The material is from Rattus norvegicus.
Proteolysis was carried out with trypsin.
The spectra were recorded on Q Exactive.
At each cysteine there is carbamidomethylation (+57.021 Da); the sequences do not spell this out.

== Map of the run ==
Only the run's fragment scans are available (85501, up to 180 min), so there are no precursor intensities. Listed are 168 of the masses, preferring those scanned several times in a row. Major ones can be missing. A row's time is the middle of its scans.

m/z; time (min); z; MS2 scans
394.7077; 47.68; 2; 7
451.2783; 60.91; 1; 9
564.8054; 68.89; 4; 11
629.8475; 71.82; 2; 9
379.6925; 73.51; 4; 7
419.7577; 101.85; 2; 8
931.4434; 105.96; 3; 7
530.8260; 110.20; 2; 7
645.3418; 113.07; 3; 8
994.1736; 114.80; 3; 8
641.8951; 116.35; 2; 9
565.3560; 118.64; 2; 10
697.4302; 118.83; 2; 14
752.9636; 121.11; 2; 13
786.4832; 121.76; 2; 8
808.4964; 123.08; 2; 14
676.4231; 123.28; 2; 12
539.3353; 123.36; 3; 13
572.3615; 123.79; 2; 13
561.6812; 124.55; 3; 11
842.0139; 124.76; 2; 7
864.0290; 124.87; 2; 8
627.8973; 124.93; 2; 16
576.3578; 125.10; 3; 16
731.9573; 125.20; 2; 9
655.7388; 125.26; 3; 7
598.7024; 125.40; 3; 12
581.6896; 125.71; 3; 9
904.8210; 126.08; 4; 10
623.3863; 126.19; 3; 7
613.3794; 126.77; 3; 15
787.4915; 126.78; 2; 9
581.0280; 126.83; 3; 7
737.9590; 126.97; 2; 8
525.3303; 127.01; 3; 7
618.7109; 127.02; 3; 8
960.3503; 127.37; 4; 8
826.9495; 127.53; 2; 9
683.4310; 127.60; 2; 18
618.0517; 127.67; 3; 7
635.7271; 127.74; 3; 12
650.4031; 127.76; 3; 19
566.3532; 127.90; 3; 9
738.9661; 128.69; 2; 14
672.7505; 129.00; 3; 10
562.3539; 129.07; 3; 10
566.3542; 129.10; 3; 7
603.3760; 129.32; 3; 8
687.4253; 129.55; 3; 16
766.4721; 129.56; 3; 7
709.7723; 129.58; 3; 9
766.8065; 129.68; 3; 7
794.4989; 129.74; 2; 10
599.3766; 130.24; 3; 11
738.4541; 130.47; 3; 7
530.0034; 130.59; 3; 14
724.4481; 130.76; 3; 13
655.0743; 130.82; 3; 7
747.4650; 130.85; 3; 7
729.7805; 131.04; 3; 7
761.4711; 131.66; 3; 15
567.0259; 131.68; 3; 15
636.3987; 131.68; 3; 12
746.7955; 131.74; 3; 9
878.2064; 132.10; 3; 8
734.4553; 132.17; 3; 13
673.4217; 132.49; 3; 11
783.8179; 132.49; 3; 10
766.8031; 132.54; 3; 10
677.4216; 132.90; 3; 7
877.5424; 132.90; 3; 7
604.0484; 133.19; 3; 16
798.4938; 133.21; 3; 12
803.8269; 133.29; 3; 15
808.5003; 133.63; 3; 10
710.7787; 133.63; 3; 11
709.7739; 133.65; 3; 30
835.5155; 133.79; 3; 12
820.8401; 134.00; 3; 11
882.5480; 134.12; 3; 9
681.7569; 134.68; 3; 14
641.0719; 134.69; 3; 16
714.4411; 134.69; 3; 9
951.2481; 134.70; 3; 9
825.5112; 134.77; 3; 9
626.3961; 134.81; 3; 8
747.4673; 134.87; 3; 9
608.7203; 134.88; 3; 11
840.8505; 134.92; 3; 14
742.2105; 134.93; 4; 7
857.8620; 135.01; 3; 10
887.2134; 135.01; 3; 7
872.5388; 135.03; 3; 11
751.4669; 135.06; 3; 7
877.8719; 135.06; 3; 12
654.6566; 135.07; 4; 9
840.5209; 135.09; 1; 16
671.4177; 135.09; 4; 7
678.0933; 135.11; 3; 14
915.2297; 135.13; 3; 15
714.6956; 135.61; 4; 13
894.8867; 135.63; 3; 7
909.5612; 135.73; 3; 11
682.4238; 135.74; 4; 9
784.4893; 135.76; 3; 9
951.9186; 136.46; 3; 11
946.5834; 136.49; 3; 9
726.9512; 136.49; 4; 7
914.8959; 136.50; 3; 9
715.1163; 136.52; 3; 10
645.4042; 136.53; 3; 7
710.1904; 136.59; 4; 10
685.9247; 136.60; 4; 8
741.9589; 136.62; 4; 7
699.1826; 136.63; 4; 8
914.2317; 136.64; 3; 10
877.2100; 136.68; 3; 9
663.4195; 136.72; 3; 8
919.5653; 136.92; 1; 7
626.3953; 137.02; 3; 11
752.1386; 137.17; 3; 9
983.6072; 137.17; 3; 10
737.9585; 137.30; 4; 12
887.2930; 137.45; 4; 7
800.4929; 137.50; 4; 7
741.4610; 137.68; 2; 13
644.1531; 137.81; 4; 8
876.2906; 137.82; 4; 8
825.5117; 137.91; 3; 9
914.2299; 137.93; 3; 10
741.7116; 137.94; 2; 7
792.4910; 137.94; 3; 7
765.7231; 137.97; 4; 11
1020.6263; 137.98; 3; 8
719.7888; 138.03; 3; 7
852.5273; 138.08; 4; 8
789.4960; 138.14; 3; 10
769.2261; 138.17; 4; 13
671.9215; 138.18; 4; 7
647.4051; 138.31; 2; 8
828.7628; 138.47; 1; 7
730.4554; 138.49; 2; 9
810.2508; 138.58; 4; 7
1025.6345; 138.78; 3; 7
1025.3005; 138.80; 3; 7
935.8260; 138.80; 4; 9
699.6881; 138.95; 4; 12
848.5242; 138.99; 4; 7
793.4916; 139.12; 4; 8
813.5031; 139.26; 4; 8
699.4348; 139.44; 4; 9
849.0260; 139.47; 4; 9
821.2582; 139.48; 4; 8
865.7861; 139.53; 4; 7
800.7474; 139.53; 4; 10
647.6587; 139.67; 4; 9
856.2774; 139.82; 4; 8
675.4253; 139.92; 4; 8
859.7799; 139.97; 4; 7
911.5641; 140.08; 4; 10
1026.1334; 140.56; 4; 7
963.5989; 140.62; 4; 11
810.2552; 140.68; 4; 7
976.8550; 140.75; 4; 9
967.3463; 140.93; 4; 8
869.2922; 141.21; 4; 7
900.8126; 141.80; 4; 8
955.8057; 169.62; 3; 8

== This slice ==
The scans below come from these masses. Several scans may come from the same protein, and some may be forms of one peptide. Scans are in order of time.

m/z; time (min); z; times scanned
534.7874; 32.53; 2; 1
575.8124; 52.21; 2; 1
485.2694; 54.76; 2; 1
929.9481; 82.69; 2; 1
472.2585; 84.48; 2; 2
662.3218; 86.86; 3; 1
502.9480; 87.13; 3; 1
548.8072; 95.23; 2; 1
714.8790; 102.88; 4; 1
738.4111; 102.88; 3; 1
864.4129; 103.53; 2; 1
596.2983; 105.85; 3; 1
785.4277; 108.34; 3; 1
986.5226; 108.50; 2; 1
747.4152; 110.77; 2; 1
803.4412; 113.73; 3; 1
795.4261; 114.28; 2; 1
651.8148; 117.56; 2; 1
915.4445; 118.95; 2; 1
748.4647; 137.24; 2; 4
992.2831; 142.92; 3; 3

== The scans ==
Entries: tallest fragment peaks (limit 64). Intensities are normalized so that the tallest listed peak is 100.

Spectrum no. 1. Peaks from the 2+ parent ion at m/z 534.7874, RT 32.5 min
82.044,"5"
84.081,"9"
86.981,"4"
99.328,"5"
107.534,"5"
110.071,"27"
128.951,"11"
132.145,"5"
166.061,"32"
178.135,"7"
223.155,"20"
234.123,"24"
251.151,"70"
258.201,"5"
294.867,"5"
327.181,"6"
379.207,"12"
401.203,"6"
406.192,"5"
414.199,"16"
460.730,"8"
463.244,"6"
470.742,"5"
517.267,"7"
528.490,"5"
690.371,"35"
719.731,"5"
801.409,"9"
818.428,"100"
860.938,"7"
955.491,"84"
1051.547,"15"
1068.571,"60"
Explained peaks:
immonium K-17 84.081
immonium H 110.071
a2 223.155
b2 251.151
b3 379.207
y6-17^2 401.203
y3 463.244
y5 690.371
y6-17 801.409
y6 818.428
y7 955.491
p 1068.571
Ranked matches:
1) LHQNICRK (90%)
Protein: Phenylalanine--tRNA ligase beta subunit (Farsb, Q68FT7)

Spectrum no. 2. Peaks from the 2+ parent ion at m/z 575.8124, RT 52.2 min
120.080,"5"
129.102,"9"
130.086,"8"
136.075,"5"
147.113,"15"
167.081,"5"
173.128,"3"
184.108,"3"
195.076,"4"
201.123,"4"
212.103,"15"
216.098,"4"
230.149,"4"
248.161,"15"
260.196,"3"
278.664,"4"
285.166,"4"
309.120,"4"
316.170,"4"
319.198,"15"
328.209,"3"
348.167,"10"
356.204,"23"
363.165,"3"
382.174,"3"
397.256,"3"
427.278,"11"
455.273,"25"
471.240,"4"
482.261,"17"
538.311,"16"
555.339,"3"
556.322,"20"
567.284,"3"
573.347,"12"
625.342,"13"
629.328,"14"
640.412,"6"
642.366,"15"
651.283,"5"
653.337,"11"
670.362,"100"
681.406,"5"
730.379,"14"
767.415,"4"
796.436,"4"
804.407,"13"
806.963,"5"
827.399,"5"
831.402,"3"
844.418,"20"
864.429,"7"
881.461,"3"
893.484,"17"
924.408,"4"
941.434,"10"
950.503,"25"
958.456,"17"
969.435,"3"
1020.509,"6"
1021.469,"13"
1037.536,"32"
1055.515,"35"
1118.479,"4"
Explained peaks:
y1-18 129.102
y1-17 130.086
y1 147.113
a2 173.128
b2 201.123
a3 230.149
y2 260.196
y3 397.256
y6 681.406
y7 796.436
y8 893.484
y9 950.503
y10-17 1020.509
y10 1037.536
Ranked matches:
1) ISGPDANVHLK (99%)
Protein: AHNAK nucleoprotein (Ahnak, A0ABK0LFP9)

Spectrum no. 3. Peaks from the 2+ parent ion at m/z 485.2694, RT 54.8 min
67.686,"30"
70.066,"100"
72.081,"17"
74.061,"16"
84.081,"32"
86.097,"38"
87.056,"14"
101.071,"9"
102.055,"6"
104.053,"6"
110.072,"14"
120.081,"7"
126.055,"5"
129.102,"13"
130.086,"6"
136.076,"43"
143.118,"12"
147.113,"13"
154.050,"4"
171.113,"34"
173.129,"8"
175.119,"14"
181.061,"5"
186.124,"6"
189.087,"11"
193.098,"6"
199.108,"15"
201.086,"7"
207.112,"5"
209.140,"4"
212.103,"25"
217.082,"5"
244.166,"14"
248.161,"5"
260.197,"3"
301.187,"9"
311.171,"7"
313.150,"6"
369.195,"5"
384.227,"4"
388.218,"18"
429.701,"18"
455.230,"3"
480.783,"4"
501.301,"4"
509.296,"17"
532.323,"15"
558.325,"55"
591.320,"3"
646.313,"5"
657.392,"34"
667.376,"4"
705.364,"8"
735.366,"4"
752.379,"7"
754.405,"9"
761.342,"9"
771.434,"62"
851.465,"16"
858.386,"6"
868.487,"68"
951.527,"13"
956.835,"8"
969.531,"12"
Explained peaks:
immonium P 70.066
immonium V 72.081
a1 74.061
immonium K-17 84.081
immonium L/I 86.097
immonium N 87.056
y1-18 129.102
y1-17 130.086
y1 147.113
a2 171.113
b2 199.108
PN internal 212.103
y2 244.166
y3 301.187
PNV internal 311.171
b3 313.150
y4 388.218
y5 501.301
y6 558.325
y7 657.392
y8-17 754.405
y8 771.434
y9-17 851.465
y9 868.487
p 969.531
Ranked matches:
1) TPNVGISGPK (99%)
Protein: AHNAK nucleoprotein (Ahnak, A0ABK0LFP9)

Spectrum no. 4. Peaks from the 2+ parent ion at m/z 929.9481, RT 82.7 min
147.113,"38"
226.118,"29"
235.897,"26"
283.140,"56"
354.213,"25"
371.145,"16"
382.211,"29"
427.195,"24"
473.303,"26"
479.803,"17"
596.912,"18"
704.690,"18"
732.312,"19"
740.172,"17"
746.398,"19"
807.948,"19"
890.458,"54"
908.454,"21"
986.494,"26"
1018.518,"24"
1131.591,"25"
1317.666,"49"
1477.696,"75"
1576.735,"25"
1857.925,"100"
Explained peaks:
y1 147.113
PQ internal 226.118
b3 283.140
a4 354.213
b4 382.211
y4 473.303
y7 746.398
y9 890.458
y10 1018.518
y11 1131.591
y13 1317.666
y14 1477.696
Ranked matches:
1) GPQVCGELQGSGTDVNLK (99%)
Protein: AHNAK nucleoprotein (Ahnak, A0ABK0LFP9)

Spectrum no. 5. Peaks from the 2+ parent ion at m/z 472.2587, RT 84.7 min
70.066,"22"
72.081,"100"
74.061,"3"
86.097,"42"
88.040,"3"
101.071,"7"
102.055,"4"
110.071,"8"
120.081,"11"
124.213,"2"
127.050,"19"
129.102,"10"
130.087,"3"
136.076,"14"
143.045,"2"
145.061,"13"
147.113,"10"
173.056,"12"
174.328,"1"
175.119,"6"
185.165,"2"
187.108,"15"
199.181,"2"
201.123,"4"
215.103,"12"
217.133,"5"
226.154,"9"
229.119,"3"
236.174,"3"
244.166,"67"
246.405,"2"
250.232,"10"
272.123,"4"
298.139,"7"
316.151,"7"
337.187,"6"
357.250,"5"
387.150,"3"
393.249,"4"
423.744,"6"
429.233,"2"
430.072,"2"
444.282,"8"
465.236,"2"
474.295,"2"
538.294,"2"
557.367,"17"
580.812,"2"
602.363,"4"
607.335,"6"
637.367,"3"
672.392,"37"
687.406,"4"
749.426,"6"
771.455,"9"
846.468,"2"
Explained peaks:
immonium P 70.066
immonium V 72.081
immonium L/I 86.097
immonium D 88.040
y1-18 129.102
y1-17 130.087
a2 145.061
y1 147.113
b2 173.056
DV-28 internal 187.108
LS internal 201.123
DV internal 215.103
y2-18 226.154
DL internal 229.119
y2 244.166
b3 272.123
DLS-18 internal 298.139
DLS internal 316.151
y3 357.250
b4 387.150
DLSL internal 429.233
y4 444.282
y5 557.367
y6 672.392
y7 771.455
Ranked matches:
1) GDVDLSLPK (50%)
2) GDVDISLPK (50%)
Protein: AHNAK nucleoprotein (Ahnak, A0ABK0LFP9)

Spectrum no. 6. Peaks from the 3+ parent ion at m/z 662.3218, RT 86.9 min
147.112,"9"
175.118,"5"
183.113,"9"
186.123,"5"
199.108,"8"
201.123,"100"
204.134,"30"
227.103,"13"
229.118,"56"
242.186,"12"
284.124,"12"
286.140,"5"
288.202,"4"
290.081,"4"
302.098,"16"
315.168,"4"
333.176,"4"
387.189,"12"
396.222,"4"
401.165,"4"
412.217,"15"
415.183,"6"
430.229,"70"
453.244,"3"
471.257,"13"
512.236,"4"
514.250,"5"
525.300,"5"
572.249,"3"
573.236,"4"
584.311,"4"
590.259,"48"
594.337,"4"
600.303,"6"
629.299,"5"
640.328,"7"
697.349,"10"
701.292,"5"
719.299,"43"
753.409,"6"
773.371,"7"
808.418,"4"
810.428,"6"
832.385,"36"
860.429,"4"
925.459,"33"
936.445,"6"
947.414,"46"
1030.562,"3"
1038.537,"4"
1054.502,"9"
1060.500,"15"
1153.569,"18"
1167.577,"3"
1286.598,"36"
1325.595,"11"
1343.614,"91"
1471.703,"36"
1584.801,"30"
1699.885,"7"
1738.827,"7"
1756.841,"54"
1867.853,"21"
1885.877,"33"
Explained peaks:
y1 147.112
y2-18 186.123
PE-28 internal 199.108
a2 201.123
y2 204.134
PE internal 227.103
b2 229.118
LK internal 242.186
GPE internal 284.124
b3 286.140
EC internal 290.081
EGD internal 302.098
y3-18 315.168
y3 333.176
b4 401.165
y4-18 412.217
EGDL internal 415.183
y4 430.229
b5 514.250
y5-18 572.249
y5-17 573.236
y5 590.259
y17^3 629.299
y6-18 701.292
y6 719.299
y7 832.385
b9 925.459
y8 947.414
b10 1038.537
y9 1060.500
b11 1153.569
y11 1286.598
y12-18 1325.595
y12 1343.614
y13 1471.703
y14 1584.801
y16-18 1738.827
y16 1756.841
y17-18 1867.853
y17 1885.877
Ranked matches:
1) VEGDLKGPEIDIECPEGK (99%)
Protein: AHNAK nucleoprotein (Ahnak, A0ABK0LFP9)

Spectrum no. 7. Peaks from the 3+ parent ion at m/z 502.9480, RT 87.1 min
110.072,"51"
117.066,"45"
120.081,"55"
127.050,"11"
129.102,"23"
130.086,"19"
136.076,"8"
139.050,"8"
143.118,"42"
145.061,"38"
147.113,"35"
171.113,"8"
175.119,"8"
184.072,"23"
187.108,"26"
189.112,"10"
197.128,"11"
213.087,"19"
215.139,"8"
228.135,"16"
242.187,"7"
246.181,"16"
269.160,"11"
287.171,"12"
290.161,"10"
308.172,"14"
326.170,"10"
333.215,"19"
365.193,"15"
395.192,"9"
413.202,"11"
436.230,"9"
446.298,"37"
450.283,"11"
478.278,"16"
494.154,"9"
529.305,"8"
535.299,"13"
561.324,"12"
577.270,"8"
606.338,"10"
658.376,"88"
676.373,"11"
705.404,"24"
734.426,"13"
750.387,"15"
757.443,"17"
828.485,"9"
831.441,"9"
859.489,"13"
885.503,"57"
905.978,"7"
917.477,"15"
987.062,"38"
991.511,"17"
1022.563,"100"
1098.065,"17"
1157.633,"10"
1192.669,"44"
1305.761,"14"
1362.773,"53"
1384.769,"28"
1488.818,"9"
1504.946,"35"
Explained peaks:
immonium H 110.072
a2 117.066
b2-18 127.050
y1-18 129.102
y1-17 130.086
GI-28 internal 143.118
b2 145.061
y1 147.113
GI internal 171.113
b3-18 184.072
SV internal 187.108
VP internal 197.128
PD internal 213.087
y4-17^2 215.139
GIG internal 228.135
y2 246.181
GLH internal 308.172
PDL internal 326.170
y3 333.215
GLHG internal 365.193
PDLS internal 413.202
y4 446.298
y5 561.324
y6 658.376
b9 750.387
y7 757.443
y8 828.485
b10-18 831.441
y9 885.503
y10 1022.563
y12 1192.669
y13 1305.761
y14 1362.773
Ranked matches:
1) GSGIGLHGAVPDLSVK (99%)
Protein: AHNAK nucleoprotein (Ahnak, A0ABK0LFP9)

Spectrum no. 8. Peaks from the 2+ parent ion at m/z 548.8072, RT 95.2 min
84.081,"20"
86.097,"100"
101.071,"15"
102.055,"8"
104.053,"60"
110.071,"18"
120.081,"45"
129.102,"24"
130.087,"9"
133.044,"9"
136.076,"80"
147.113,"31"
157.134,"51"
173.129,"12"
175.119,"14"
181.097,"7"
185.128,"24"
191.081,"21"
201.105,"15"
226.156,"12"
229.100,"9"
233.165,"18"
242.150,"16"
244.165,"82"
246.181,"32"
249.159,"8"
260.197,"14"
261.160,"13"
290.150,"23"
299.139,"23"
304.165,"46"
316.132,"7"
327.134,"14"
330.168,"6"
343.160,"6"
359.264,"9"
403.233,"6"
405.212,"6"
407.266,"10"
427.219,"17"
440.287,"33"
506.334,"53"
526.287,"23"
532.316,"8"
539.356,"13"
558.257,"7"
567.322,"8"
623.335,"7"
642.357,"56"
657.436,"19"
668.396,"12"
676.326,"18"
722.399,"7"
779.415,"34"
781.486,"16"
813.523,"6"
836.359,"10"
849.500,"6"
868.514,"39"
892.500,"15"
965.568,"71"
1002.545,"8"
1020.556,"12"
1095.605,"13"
Explained peaks:
immonium K-17 84.081
immonium L/I 86.097
immonium E 102.055
immonium M 104.053
y1-18 129.102
y1-17 130.087
y1 147.113
a2 201.105
y2-18 226.156
b2 229.100
y2 244.165
b3 316.132
SLE internal 330.168
PSLE internal 427.219
y4 440.287
PSLEV internal 526.287
y5 539.356
b5 558.257
y6 668.396
y7 781.486
y8 868.514
y9 965.568
Ranked matches:
1) MPSLEVPVPK (99%)
Protein: AHNAK nucleoprotein (Ahnak, A0ABK0LFP9)
Looks chimeric with: ALYYLQIHPQELR, charge 3, m/z 548.64; its peaks: y1 175.119, b2 185.128, y5 642.357, y6 779.415, y7 892.500, b8 1002.545, y8 1020.556

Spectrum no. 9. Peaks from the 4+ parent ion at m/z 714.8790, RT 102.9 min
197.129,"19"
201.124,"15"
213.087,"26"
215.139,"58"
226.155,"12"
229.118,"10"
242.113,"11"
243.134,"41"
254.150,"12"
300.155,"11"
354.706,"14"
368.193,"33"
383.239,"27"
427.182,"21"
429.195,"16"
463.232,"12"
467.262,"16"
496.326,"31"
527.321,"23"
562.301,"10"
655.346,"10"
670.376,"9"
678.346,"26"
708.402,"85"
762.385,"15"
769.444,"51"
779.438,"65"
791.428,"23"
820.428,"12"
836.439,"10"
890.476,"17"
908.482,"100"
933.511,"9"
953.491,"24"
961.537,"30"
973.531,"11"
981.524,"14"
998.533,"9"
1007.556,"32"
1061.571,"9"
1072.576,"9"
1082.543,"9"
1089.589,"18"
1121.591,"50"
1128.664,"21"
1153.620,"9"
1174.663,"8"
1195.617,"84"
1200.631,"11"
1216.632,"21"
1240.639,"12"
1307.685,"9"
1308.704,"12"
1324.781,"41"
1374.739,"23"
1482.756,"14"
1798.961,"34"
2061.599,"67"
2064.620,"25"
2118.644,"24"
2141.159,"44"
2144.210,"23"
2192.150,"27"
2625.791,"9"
Explained peaks:
VP internal 197.129
IS internal 201.124
PD internal 213.087
a2 215.139
DI internal 229.118
SPG internal 242.113
b2 243.134
PGV internal 254.150
b3 300.155
y6^2 354.706
PGVN internal 368.193
y3 383.239
PDVD internal 427.182
b4 429.195
PDIH internal 463.232
PGVNV internal 467.262
y4 496.326
PDIHV internal 562.301
b6 670.376
y6 708.402
b7 769.444
y7 779.438
y8-18 890.476
y8 908.482
b9 981.524
y9 1007.556
y10 1121.591
b11 1195.617
y25^2 1307.685
b12 1308.704
y13 1374.739
b14 1482.756
Ranked matches:
1) LEGEIKVPDVDISSPGVNVEAPDIHVK (99%)
Protein: AHNAK nucleoprotein (Ahnak, A0ABK0LFP9)
Looks chimeric with: LVQQGLLTADMLK, charge 2, m/z 715.41; its peaks: y6 678.346, y7 791.428, y9 961.537, y10 1089.589

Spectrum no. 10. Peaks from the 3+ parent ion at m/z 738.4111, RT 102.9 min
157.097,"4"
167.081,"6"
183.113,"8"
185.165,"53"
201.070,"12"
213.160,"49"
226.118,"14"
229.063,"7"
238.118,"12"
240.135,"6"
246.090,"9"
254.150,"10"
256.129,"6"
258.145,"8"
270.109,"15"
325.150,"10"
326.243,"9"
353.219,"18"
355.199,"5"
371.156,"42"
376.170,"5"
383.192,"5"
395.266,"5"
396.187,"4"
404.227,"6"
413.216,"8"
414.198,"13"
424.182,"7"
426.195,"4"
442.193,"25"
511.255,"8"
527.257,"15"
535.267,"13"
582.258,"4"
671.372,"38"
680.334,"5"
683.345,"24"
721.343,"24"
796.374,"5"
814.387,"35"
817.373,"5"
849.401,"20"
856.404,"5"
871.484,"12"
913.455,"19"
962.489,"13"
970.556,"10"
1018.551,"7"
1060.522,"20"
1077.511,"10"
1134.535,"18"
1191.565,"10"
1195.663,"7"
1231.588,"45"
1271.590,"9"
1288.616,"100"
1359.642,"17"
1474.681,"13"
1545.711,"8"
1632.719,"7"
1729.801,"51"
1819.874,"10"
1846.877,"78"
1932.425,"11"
Explained peaks:
y6 671.372
y8 871.484
y9 970.556
b10 1018.551
y11 1195.663
Ranked matches:
1) IKTPSFSVSAPQVSIPDVNVK (60%)
Protein: AHNAK nucleoprotein (Ahnak, A0ABK0LFP9), if the peptide is right
Looks chimeric with: MNPGDLQWMTAGR, charge 2, m/z 738.84; its peaks: b2 246.090, y5 535.267, y6 721.343, y7 849.401, y8 962.489, y9 1077.511, y10 1134.535, y11 1231.588

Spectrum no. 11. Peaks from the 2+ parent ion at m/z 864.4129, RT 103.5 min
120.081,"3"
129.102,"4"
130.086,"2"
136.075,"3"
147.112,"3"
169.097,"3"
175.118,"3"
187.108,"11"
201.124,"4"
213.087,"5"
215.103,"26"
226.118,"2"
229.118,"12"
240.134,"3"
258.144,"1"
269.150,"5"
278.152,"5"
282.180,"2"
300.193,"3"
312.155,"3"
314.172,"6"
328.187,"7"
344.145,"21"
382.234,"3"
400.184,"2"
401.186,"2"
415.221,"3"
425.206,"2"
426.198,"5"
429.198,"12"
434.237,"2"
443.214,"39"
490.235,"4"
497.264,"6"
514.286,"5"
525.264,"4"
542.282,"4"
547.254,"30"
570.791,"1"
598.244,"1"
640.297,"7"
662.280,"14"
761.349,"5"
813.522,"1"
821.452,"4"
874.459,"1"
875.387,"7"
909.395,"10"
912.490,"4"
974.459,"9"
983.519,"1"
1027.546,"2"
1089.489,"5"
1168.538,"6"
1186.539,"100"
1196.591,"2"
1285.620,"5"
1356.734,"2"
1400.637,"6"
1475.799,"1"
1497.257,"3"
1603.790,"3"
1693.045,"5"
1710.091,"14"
Explained peaks:
y1-18 129.102
y1-17 130.086
y1 147.112
a2 187.108
DI-28 internal 201.124
PD internal 213.087
b2 215.103
DI internal 229.118
y2 278.152
a3 300.193
DVP internal 312.155
b3 328.187
DID internal 344.145
a4 415.221
b4-18 425.206
PDVN internal 426.198
y8-18^2 429.198
b4 443.214
y4 490.235
a5 514.286
PDVNV internal 525.264
b5 542.282
y5 547.254
PDVNVD internal 640.297
y6 662.280
y7 761.349
y8 875.387
y9 974.459
y10 1089.489
y11-18 1168.538
y11 1186.539
y12 1285.620
y13 1400.637
Ranked matches:
1) VDIDVPDVNVDGPDMK (99%)
Protein: AHNAK nucleoprotein (Ahnak, A0ABK0LFP9)

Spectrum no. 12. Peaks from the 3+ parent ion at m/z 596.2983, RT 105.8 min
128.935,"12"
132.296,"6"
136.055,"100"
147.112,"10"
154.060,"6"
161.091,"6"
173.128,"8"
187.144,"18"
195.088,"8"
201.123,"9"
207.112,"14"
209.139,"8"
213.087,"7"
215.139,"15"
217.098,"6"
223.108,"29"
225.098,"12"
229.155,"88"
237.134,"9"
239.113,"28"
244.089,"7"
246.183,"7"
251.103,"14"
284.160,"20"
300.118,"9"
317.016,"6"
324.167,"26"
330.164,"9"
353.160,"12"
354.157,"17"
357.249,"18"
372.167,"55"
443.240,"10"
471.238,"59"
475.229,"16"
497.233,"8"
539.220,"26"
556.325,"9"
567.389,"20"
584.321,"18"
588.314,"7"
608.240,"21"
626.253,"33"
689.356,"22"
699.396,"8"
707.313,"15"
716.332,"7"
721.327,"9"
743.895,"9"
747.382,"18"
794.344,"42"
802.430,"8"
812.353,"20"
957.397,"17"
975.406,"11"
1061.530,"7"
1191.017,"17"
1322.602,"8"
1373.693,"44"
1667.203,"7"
Explained peaks:
y2 229.155
b2 239.113
SHV internal 324.167
b3 353.160
b7-18^2 354.157
FSH internal 372.167
FSHV internal 471.238
b5 539.220
b6-18 608.240
b6 626.253
y12^2 689.356
b7-18 707.313
b13-18^2 721.327
b8-18 794.344
b8 812.353
b9-18 957.397
b12 1322.602
Ranked matches:
1) THNGESVSYLFSHVPL (99%)
Protein: Ribose-phosphate pyrophosphokinase 1 (Prps1, P60892) (or a close relative)

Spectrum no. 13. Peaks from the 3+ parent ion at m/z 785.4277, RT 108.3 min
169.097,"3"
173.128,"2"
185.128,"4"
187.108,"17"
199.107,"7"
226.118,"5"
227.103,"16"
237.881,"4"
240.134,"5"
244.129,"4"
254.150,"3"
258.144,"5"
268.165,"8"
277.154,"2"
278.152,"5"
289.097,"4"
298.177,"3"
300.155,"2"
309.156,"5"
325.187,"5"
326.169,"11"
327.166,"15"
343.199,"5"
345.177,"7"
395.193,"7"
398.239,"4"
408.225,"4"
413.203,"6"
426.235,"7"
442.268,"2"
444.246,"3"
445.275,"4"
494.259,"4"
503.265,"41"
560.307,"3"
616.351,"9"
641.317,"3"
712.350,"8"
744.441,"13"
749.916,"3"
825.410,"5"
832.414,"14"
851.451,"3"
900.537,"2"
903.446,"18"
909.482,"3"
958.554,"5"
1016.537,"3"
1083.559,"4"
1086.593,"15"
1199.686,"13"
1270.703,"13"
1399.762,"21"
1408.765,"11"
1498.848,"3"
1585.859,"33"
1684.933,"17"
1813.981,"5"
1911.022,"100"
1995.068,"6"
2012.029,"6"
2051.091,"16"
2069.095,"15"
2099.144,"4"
Explained peaks:
b2-18 169.097
AL internal 185.128
b2 187.108
TP internal 199.107
PQ internal 226.118
PE internal 227.103
VGT-18 internal 240.134
SVG internal 244.129
VGT internal 258.144
b3-18 268.165
y2 278.152
VEA internal 300.155
b4-18 325.187
PEV internal 326.169
b4 343.199
SVGT internal 345.177
PEVS internal 413.203
b5-18 426.235
b5 444.246
y4 503.265
y5 616.351
PEVSVE internal 641.317
y6 744.441
y14^2 749.916
y8 900.537
y10 1086.593
y11 1199.686
y12 1270.703
y13 1399.762
y14 1498.848
y15 1585.859
y16 1684.933
y17 1813.981
y18 1911.022
y19-17 1995.068
y20-18 2051.091
y20 2069.095
Ranked matches:
1) VSVGTPEVSVEALEGGVKLPQMK (99%)
Protein: AHNAK nucleoprotein (Ahnak, A0ABK0LFP9)

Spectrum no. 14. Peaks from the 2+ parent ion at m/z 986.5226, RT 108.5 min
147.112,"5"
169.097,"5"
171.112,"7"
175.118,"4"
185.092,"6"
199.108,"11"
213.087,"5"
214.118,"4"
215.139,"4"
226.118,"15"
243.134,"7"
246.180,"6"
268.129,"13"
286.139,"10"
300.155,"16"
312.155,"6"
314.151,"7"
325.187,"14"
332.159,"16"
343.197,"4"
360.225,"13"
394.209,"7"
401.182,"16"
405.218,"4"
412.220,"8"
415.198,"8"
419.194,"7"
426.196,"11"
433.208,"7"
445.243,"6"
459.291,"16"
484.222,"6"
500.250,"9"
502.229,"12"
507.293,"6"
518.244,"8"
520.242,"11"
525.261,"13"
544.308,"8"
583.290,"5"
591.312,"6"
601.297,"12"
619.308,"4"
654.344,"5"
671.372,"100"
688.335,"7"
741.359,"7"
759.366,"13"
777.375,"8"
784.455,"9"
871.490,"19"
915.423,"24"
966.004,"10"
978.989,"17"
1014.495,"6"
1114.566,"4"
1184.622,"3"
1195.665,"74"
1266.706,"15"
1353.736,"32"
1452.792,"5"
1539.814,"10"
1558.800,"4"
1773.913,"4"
Explained peaks:
y1 147.112
AP internal 169.097
a2 171.112
PS internal 185.092
b2 199.108
PD internal 213.087
VN internal 214.118
PQ internal 226.118
y2 246.180
b3-18 268.129
b3 286.139
PDV internal 312.155
PSF-18 internal 314.151
PQV internal 325.187
PSF internal 332.159
y3-17 343.197
y3 360.225
PQVS internal 412.220
b4-18 415.198
PSFS internal 419.194
PDVN internal 426.196
b4 433.208
y4 459.291
b5-18 502.229
b5 520.242
a6 591.312
b6-18 601.297
b6 619.308
y6-17 654.344
y6 671.372
b7-18 688.335
b8-18 759.366
b8 777.375
y7 784.455
y8 871.490
y11 1195.665
y12 1266.706
y13 1353.736
y14 1452.792
y15 1539.814
y17 1773.913
Ranked matches:
1) TPSFSVSAPQVSIPDVNVK (99%)
Protein: AHNAK nucleoprotein (Ahnak, A0ABK0LFP9)

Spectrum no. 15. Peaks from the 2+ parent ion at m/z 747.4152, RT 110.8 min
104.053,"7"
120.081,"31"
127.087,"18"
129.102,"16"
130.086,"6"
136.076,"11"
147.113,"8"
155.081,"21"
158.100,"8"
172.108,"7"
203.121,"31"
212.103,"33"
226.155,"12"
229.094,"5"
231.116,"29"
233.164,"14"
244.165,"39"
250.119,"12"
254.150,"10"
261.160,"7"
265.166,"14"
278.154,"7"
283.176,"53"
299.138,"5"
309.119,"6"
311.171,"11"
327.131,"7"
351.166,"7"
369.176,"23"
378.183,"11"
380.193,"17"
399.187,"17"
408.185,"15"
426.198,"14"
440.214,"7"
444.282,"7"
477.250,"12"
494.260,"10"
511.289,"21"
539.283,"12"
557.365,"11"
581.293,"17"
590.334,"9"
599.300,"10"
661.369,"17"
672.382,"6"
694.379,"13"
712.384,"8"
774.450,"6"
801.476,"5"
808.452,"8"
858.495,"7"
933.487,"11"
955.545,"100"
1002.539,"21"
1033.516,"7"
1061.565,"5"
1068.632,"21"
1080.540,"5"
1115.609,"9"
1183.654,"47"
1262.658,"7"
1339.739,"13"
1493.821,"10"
Explained peaks:
a2 127.087
y1-18 129.102
y1-17 130.086
y1 147.113
b2 155.081
b3 212.103
y2-18 226.155
y2 244.165
PGV internal 254.150
a4 283.176
b4 311.171
PGVD internal 369.176
PSVD internal 399.187
b5-18 408.185
b5 426.198
y4 444.282
a6 511.289
b6 539.283
y5 557.365
PSVDLS internal 599.300
y13-18^2 661.369
y8 858.495
y9 955.545
y10 1068.632
y11 1183.654
y13 1339.739
p 1493.821
Ranked matches:
1) GPGVDLPSVDLSLPK (99%)
Protein: AHNAK nucleoprotein (Ahnak, A0ABK0LFP9)

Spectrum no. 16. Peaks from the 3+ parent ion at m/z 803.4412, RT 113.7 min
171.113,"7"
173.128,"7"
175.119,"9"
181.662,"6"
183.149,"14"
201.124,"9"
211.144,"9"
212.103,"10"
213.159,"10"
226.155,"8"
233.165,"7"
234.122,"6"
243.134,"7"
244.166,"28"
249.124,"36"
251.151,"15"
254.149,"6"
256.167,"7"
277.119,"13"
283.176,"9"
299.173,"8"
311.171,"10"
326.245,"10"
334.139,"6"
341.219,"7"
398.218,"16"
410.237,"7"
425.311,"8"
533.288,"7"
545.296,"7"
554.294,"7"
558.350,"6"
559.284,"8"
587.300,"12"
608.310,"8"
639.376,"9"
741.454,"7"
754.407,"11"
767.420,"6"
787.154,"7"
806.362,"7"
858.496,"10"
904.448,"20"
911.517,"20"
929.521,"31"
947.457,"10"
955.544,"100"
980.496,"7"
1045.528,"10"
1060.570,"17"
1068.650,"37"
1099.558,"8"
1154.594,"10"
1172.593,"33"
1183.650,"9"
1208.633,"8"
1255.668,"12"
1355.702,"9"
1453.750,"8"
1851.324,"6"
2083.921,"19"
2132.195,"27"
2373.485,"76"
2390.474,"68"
Compared with scan 15, this peptide measures about 914.49 Da heavier. Shared peaks include that scan's y2, y8, y9, y10 and y11. Moved by the same mass: scan 15's b6 to 1453.750 (b15 here).
Explained peaks:
GPG internal 212.103
y2-18 226.155
y2 244.166
a2 249.124
PGV internal 254.149
b2 277.119
KGP internal 283.176
GPGV internal 311.171
b3 334.139
y8 858.496
y18^2 911.517
y9 955.544
y10 1068.650
y11 1183.650
b13-17 1208.633
b15 1453.750
y22 2132.195
Ranked matches:
1) FEGPGVSLKGPGVDLPSVDLSLPK (90%)
Protein: AHNAK nucleoprotein (Ahnak, A0ABK0LFP9)

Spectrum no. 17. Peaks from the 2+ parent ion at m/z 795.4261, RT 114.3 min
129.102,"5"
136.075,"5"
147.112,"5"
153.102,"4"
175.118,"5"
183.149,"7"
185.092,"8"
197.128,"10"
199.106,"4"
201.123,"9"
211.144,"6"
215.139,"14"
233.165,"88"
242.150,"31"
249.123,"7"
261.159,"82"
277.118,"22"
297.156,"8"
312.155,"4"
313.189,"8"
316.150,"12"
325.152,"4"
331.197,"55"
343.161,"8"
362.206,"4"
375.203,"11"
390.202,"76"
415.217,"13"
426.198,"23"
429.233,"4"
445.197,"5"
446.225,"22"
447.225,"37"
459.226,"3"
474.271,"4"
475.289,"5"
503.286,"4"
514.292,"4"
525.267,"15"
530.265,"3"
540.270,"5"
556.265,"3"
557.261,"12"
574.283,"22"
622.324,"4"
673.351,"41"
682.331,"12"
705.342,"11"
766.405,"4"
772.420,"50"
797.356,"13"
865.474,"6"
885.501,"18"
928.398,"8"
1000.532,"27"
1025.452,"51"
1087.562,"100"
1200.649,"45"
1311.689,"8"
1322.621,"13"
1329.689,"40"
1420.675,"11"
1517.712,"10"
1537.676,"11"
Explained peaks:
y1-18 129.102
y1 147.112
PS internal 185.092
IS internal 201.123
a2 233.165
FE-28 internal 249.123
b2 261.159
FE internal 277.118
y3-18 313.189
ISD internal 316.150
y3 331.197
VQD internal 343.161
a3 362.206
b3 390.202
SDIV internal 415.217
ISDI internal 429.233
y4 446.225
a4 475.289
b4 503.286
y5-17 557.261
y5 574.283
y6 673.351
b6 705.342
y7 772.420
y8 885.501
y9 1000.532
y10 1087.562
y11 1200.649
y12-18 1311.689
y12 1329.689
Ranked matches:
1) LFEISDIVVQDPSK (99%)
Protein: Phenylalanine--tRNA ligase beta subunit (Farsb, Q68FT7)
Looks chimeric with: GAIVPAQEVPPPTVPMDYSWAR, charge 3, m/z 794.40; its peaks: y1 175.118, b3 242.150, y5 682.331, b8 766.405, y6 797.356, b9 865.474, y7 928.398, y8 1025.452, y11 1322.621

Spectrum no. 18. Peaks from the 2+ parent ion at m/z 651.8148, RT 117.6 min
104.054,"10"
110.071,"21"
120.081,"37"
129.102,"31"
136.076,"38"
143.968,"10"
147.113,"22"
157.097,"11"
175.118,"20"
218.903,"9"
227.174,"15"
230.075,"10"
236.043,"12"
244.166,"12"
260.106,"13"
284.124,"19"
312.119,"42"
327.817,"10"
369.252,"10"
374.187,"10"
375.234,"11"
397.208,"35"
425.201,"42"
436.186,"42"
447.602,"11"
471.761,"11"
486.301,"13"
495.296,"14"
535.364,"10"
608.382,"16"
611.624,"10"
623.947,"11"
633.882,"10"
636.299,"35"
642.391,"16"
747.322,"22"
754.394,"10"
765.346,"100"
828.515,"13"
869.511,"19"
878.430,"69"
Explained peaks:
y1-18 129.102
y1 147.113
LI internal 227.174
a3 284.124
b3 312.119
a4 397.208
b4 425.201
y3 436.186
y5 636.299
y6 765.346
y7 878.430
Ranked matches:
1) [Gln->pyro-Glu]-QEALIESLCEK (99%)
Protein: Eukaryotic translation initiation factor 3 subunit M (Eif3m, A6HNV6)

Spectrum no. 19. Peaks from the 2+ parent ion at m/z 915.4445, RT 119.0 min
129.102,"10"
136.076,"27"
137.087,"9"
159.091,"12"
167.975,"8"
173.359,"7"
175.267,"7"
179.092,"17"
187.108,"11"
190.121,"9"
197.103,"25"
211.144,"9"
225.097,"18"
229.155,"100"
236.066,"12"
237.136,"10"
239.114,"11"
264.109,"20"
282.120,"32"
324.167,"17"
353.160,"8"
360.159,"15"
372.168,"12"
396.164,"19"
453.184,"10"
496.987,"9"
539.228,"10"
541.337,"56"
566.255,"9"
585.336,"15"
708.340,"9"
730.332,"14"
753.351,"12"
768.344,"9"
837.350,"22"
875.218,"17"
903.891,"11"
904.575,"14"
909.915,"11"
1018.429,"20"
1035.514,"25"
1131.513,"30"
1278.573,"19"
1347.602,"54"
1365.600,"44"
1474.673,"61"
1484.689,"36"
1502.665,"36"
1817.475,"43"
Against scan 12, this peptide measures about 43.00 Da heavier. Recurring here: scan 12's y2. Moved by the same mass: scan 12's b2 to 282.120, b3 to 396.164, b12 to 1365.600.
Explained peaks:
immonium Y 136.076
SV internal 187.108
SH-28 internal 197.103
y2-18 211.144
SH internal 225.097
y2 229.155
HV internal 237.136
b2-18 264.109
b2 282.120
SHV internal 324.167
FSH internal 372.168
b3 396.164
b4 453.184
b10^2 566.255
b8-18 837.350
b9 1018.429
b10 1131.513
b11 1278.573
b12-18 1347.602
b12 1365.600
a13 1474.673
b13 1502.665
Ranked matches:
1) [Carbamyl]-THNGESVSYLFSHVPL (85%)
Protein: Ribose-phosphate pyrophosphokinase 1 (Prps1, P60892) (or a close relative)

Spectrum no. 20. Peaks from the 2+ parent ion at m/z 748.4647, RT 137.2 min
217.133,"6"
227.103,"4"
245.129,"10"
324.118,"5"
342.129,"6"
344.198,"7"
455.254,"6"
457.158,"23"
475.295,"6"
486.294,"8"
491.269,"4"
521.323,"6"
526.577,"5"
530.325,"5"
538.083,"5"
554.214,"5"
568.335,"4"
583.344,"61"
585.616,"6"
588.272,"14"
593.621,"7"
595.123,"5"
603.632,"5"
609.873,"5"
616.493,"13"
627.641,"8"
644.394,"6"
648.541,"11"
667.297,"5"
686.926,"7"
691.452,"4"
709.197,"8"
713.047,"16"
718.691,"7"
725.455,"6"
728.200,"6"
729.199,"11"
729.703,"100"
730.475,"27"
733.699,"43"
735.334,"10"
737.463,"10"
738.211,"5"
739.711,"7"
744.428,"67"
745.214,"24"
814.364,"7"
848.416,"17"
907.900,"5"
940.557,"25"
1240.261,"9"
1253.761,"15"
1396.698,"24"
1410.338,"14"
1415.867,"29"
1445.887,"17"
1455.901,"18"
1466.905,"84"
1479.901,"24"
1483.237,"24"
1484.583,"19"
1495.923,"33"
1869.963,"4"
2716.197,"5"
Explained peaks: -
Ranked matches: no reliable match

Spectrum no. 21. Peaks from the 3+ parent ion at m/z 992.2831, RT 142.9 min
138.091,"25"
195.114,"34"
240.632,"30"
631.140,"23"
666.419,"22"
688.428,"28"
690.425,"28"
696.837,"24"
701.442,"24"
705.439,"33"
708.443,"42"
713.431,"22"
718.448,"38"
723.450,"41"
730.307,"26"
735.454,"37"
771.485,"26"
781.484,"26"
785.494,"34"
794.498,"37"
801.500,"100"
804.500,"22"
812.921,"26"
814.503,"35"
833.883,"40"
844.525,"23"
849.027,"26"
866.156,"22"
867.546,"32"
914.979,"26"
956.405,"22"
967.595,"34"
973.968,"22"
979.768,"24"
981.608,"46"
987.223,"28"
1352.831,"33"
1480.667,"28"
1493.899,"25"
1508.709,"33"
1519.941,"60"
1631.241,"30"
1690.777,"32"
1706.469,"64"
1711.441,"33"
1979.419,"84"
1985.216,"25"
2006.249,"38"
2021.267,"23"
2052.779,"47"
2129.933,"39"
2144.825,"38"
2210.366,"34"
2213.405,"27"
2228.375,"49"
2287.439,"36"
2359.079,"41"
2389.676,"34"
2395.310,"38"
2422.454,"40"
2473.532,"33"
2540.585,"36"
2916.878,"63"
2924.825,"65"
Explained peaks: -
Ranked matches: unassigned

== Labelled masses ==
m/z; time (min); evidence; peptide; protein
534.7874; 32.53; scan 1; LHQNICRK; Farsb
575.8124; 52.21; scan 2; ISGPDANVHLK; Ahnak
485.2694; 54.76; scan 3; TPNVGISGPK; Ahnak
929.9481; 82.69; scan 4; GPQVCGELQGSGTDVNLK; Ahnak
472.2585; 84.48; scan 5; GDVDLSLPK (I or L uncertain); Ahnak
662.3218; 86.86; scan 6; VEGDLKGPEIDIECPEGK; Ahnak
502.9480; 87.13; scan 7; GSGIGLHGAVPDLSVK; Ahnak
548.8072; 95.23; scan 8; MPSLEVPVPK; Ahnak
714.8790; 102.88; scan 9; LEGEIKVPDVDISSPGVNVEAPDIHVK; Ahnak
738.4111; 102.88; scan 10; IKTPSFSVSAPQVSIPDVNVK (uncertain); Ahnak, if the peptide is right
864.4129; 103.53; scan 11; VDIDVPDVNVDGPDMK; Ahnak
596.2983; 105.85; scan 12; THNGESVSYLFSHVPL; Prps1 (or a close relative)
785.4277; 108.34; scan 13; VSVGTPEVSVEALEGGVKLPQMK; Ahnak
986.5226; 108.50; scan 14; TPSFSVSAPQVSIPDVNVK; Ahnak
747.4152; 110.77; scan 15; GPGVDLPSVDLSLPK; Ahnak
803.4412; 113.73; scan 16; FEGPGVSLKGPGVDLPSVDLSLPK; Ahnak
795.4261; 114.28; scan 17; LFEISDIVVQDPSK; Farsb
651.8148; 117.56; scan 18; [Gln->pyro-Glu]-QEALIESLCEK; Eif3m
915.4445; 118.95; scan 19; [Carbamyl]-THNGESVSYLFSHVPL; Prps1 (or a close relative)
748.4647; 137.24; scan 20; unknown; -
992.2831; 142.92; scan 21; unknown; -

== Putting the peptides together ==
- Scans 1 and 17: 2 peptides of Phenylalanine--tRNA ligase beta subunit (Farsb, Q68FT7). These scans cover residues 146-153 and 474-487 of its 589 residues.
- Scans 2, 3, 4, 5, 6, 7, 8, 9, 11, 13, 14, 15 and 16: 13 peptides of AHNAK nucleoprotein (Ahnak, A0ABK0LFP9). These scans cover residues 4203-4229, 4616-4631, 4706-4736, 4915-4941, 4986-5004, 5075-5098, 5187-5209, 5228-5245 and 5324-5339 of its 5678 residues. Scan 10 may belong here too.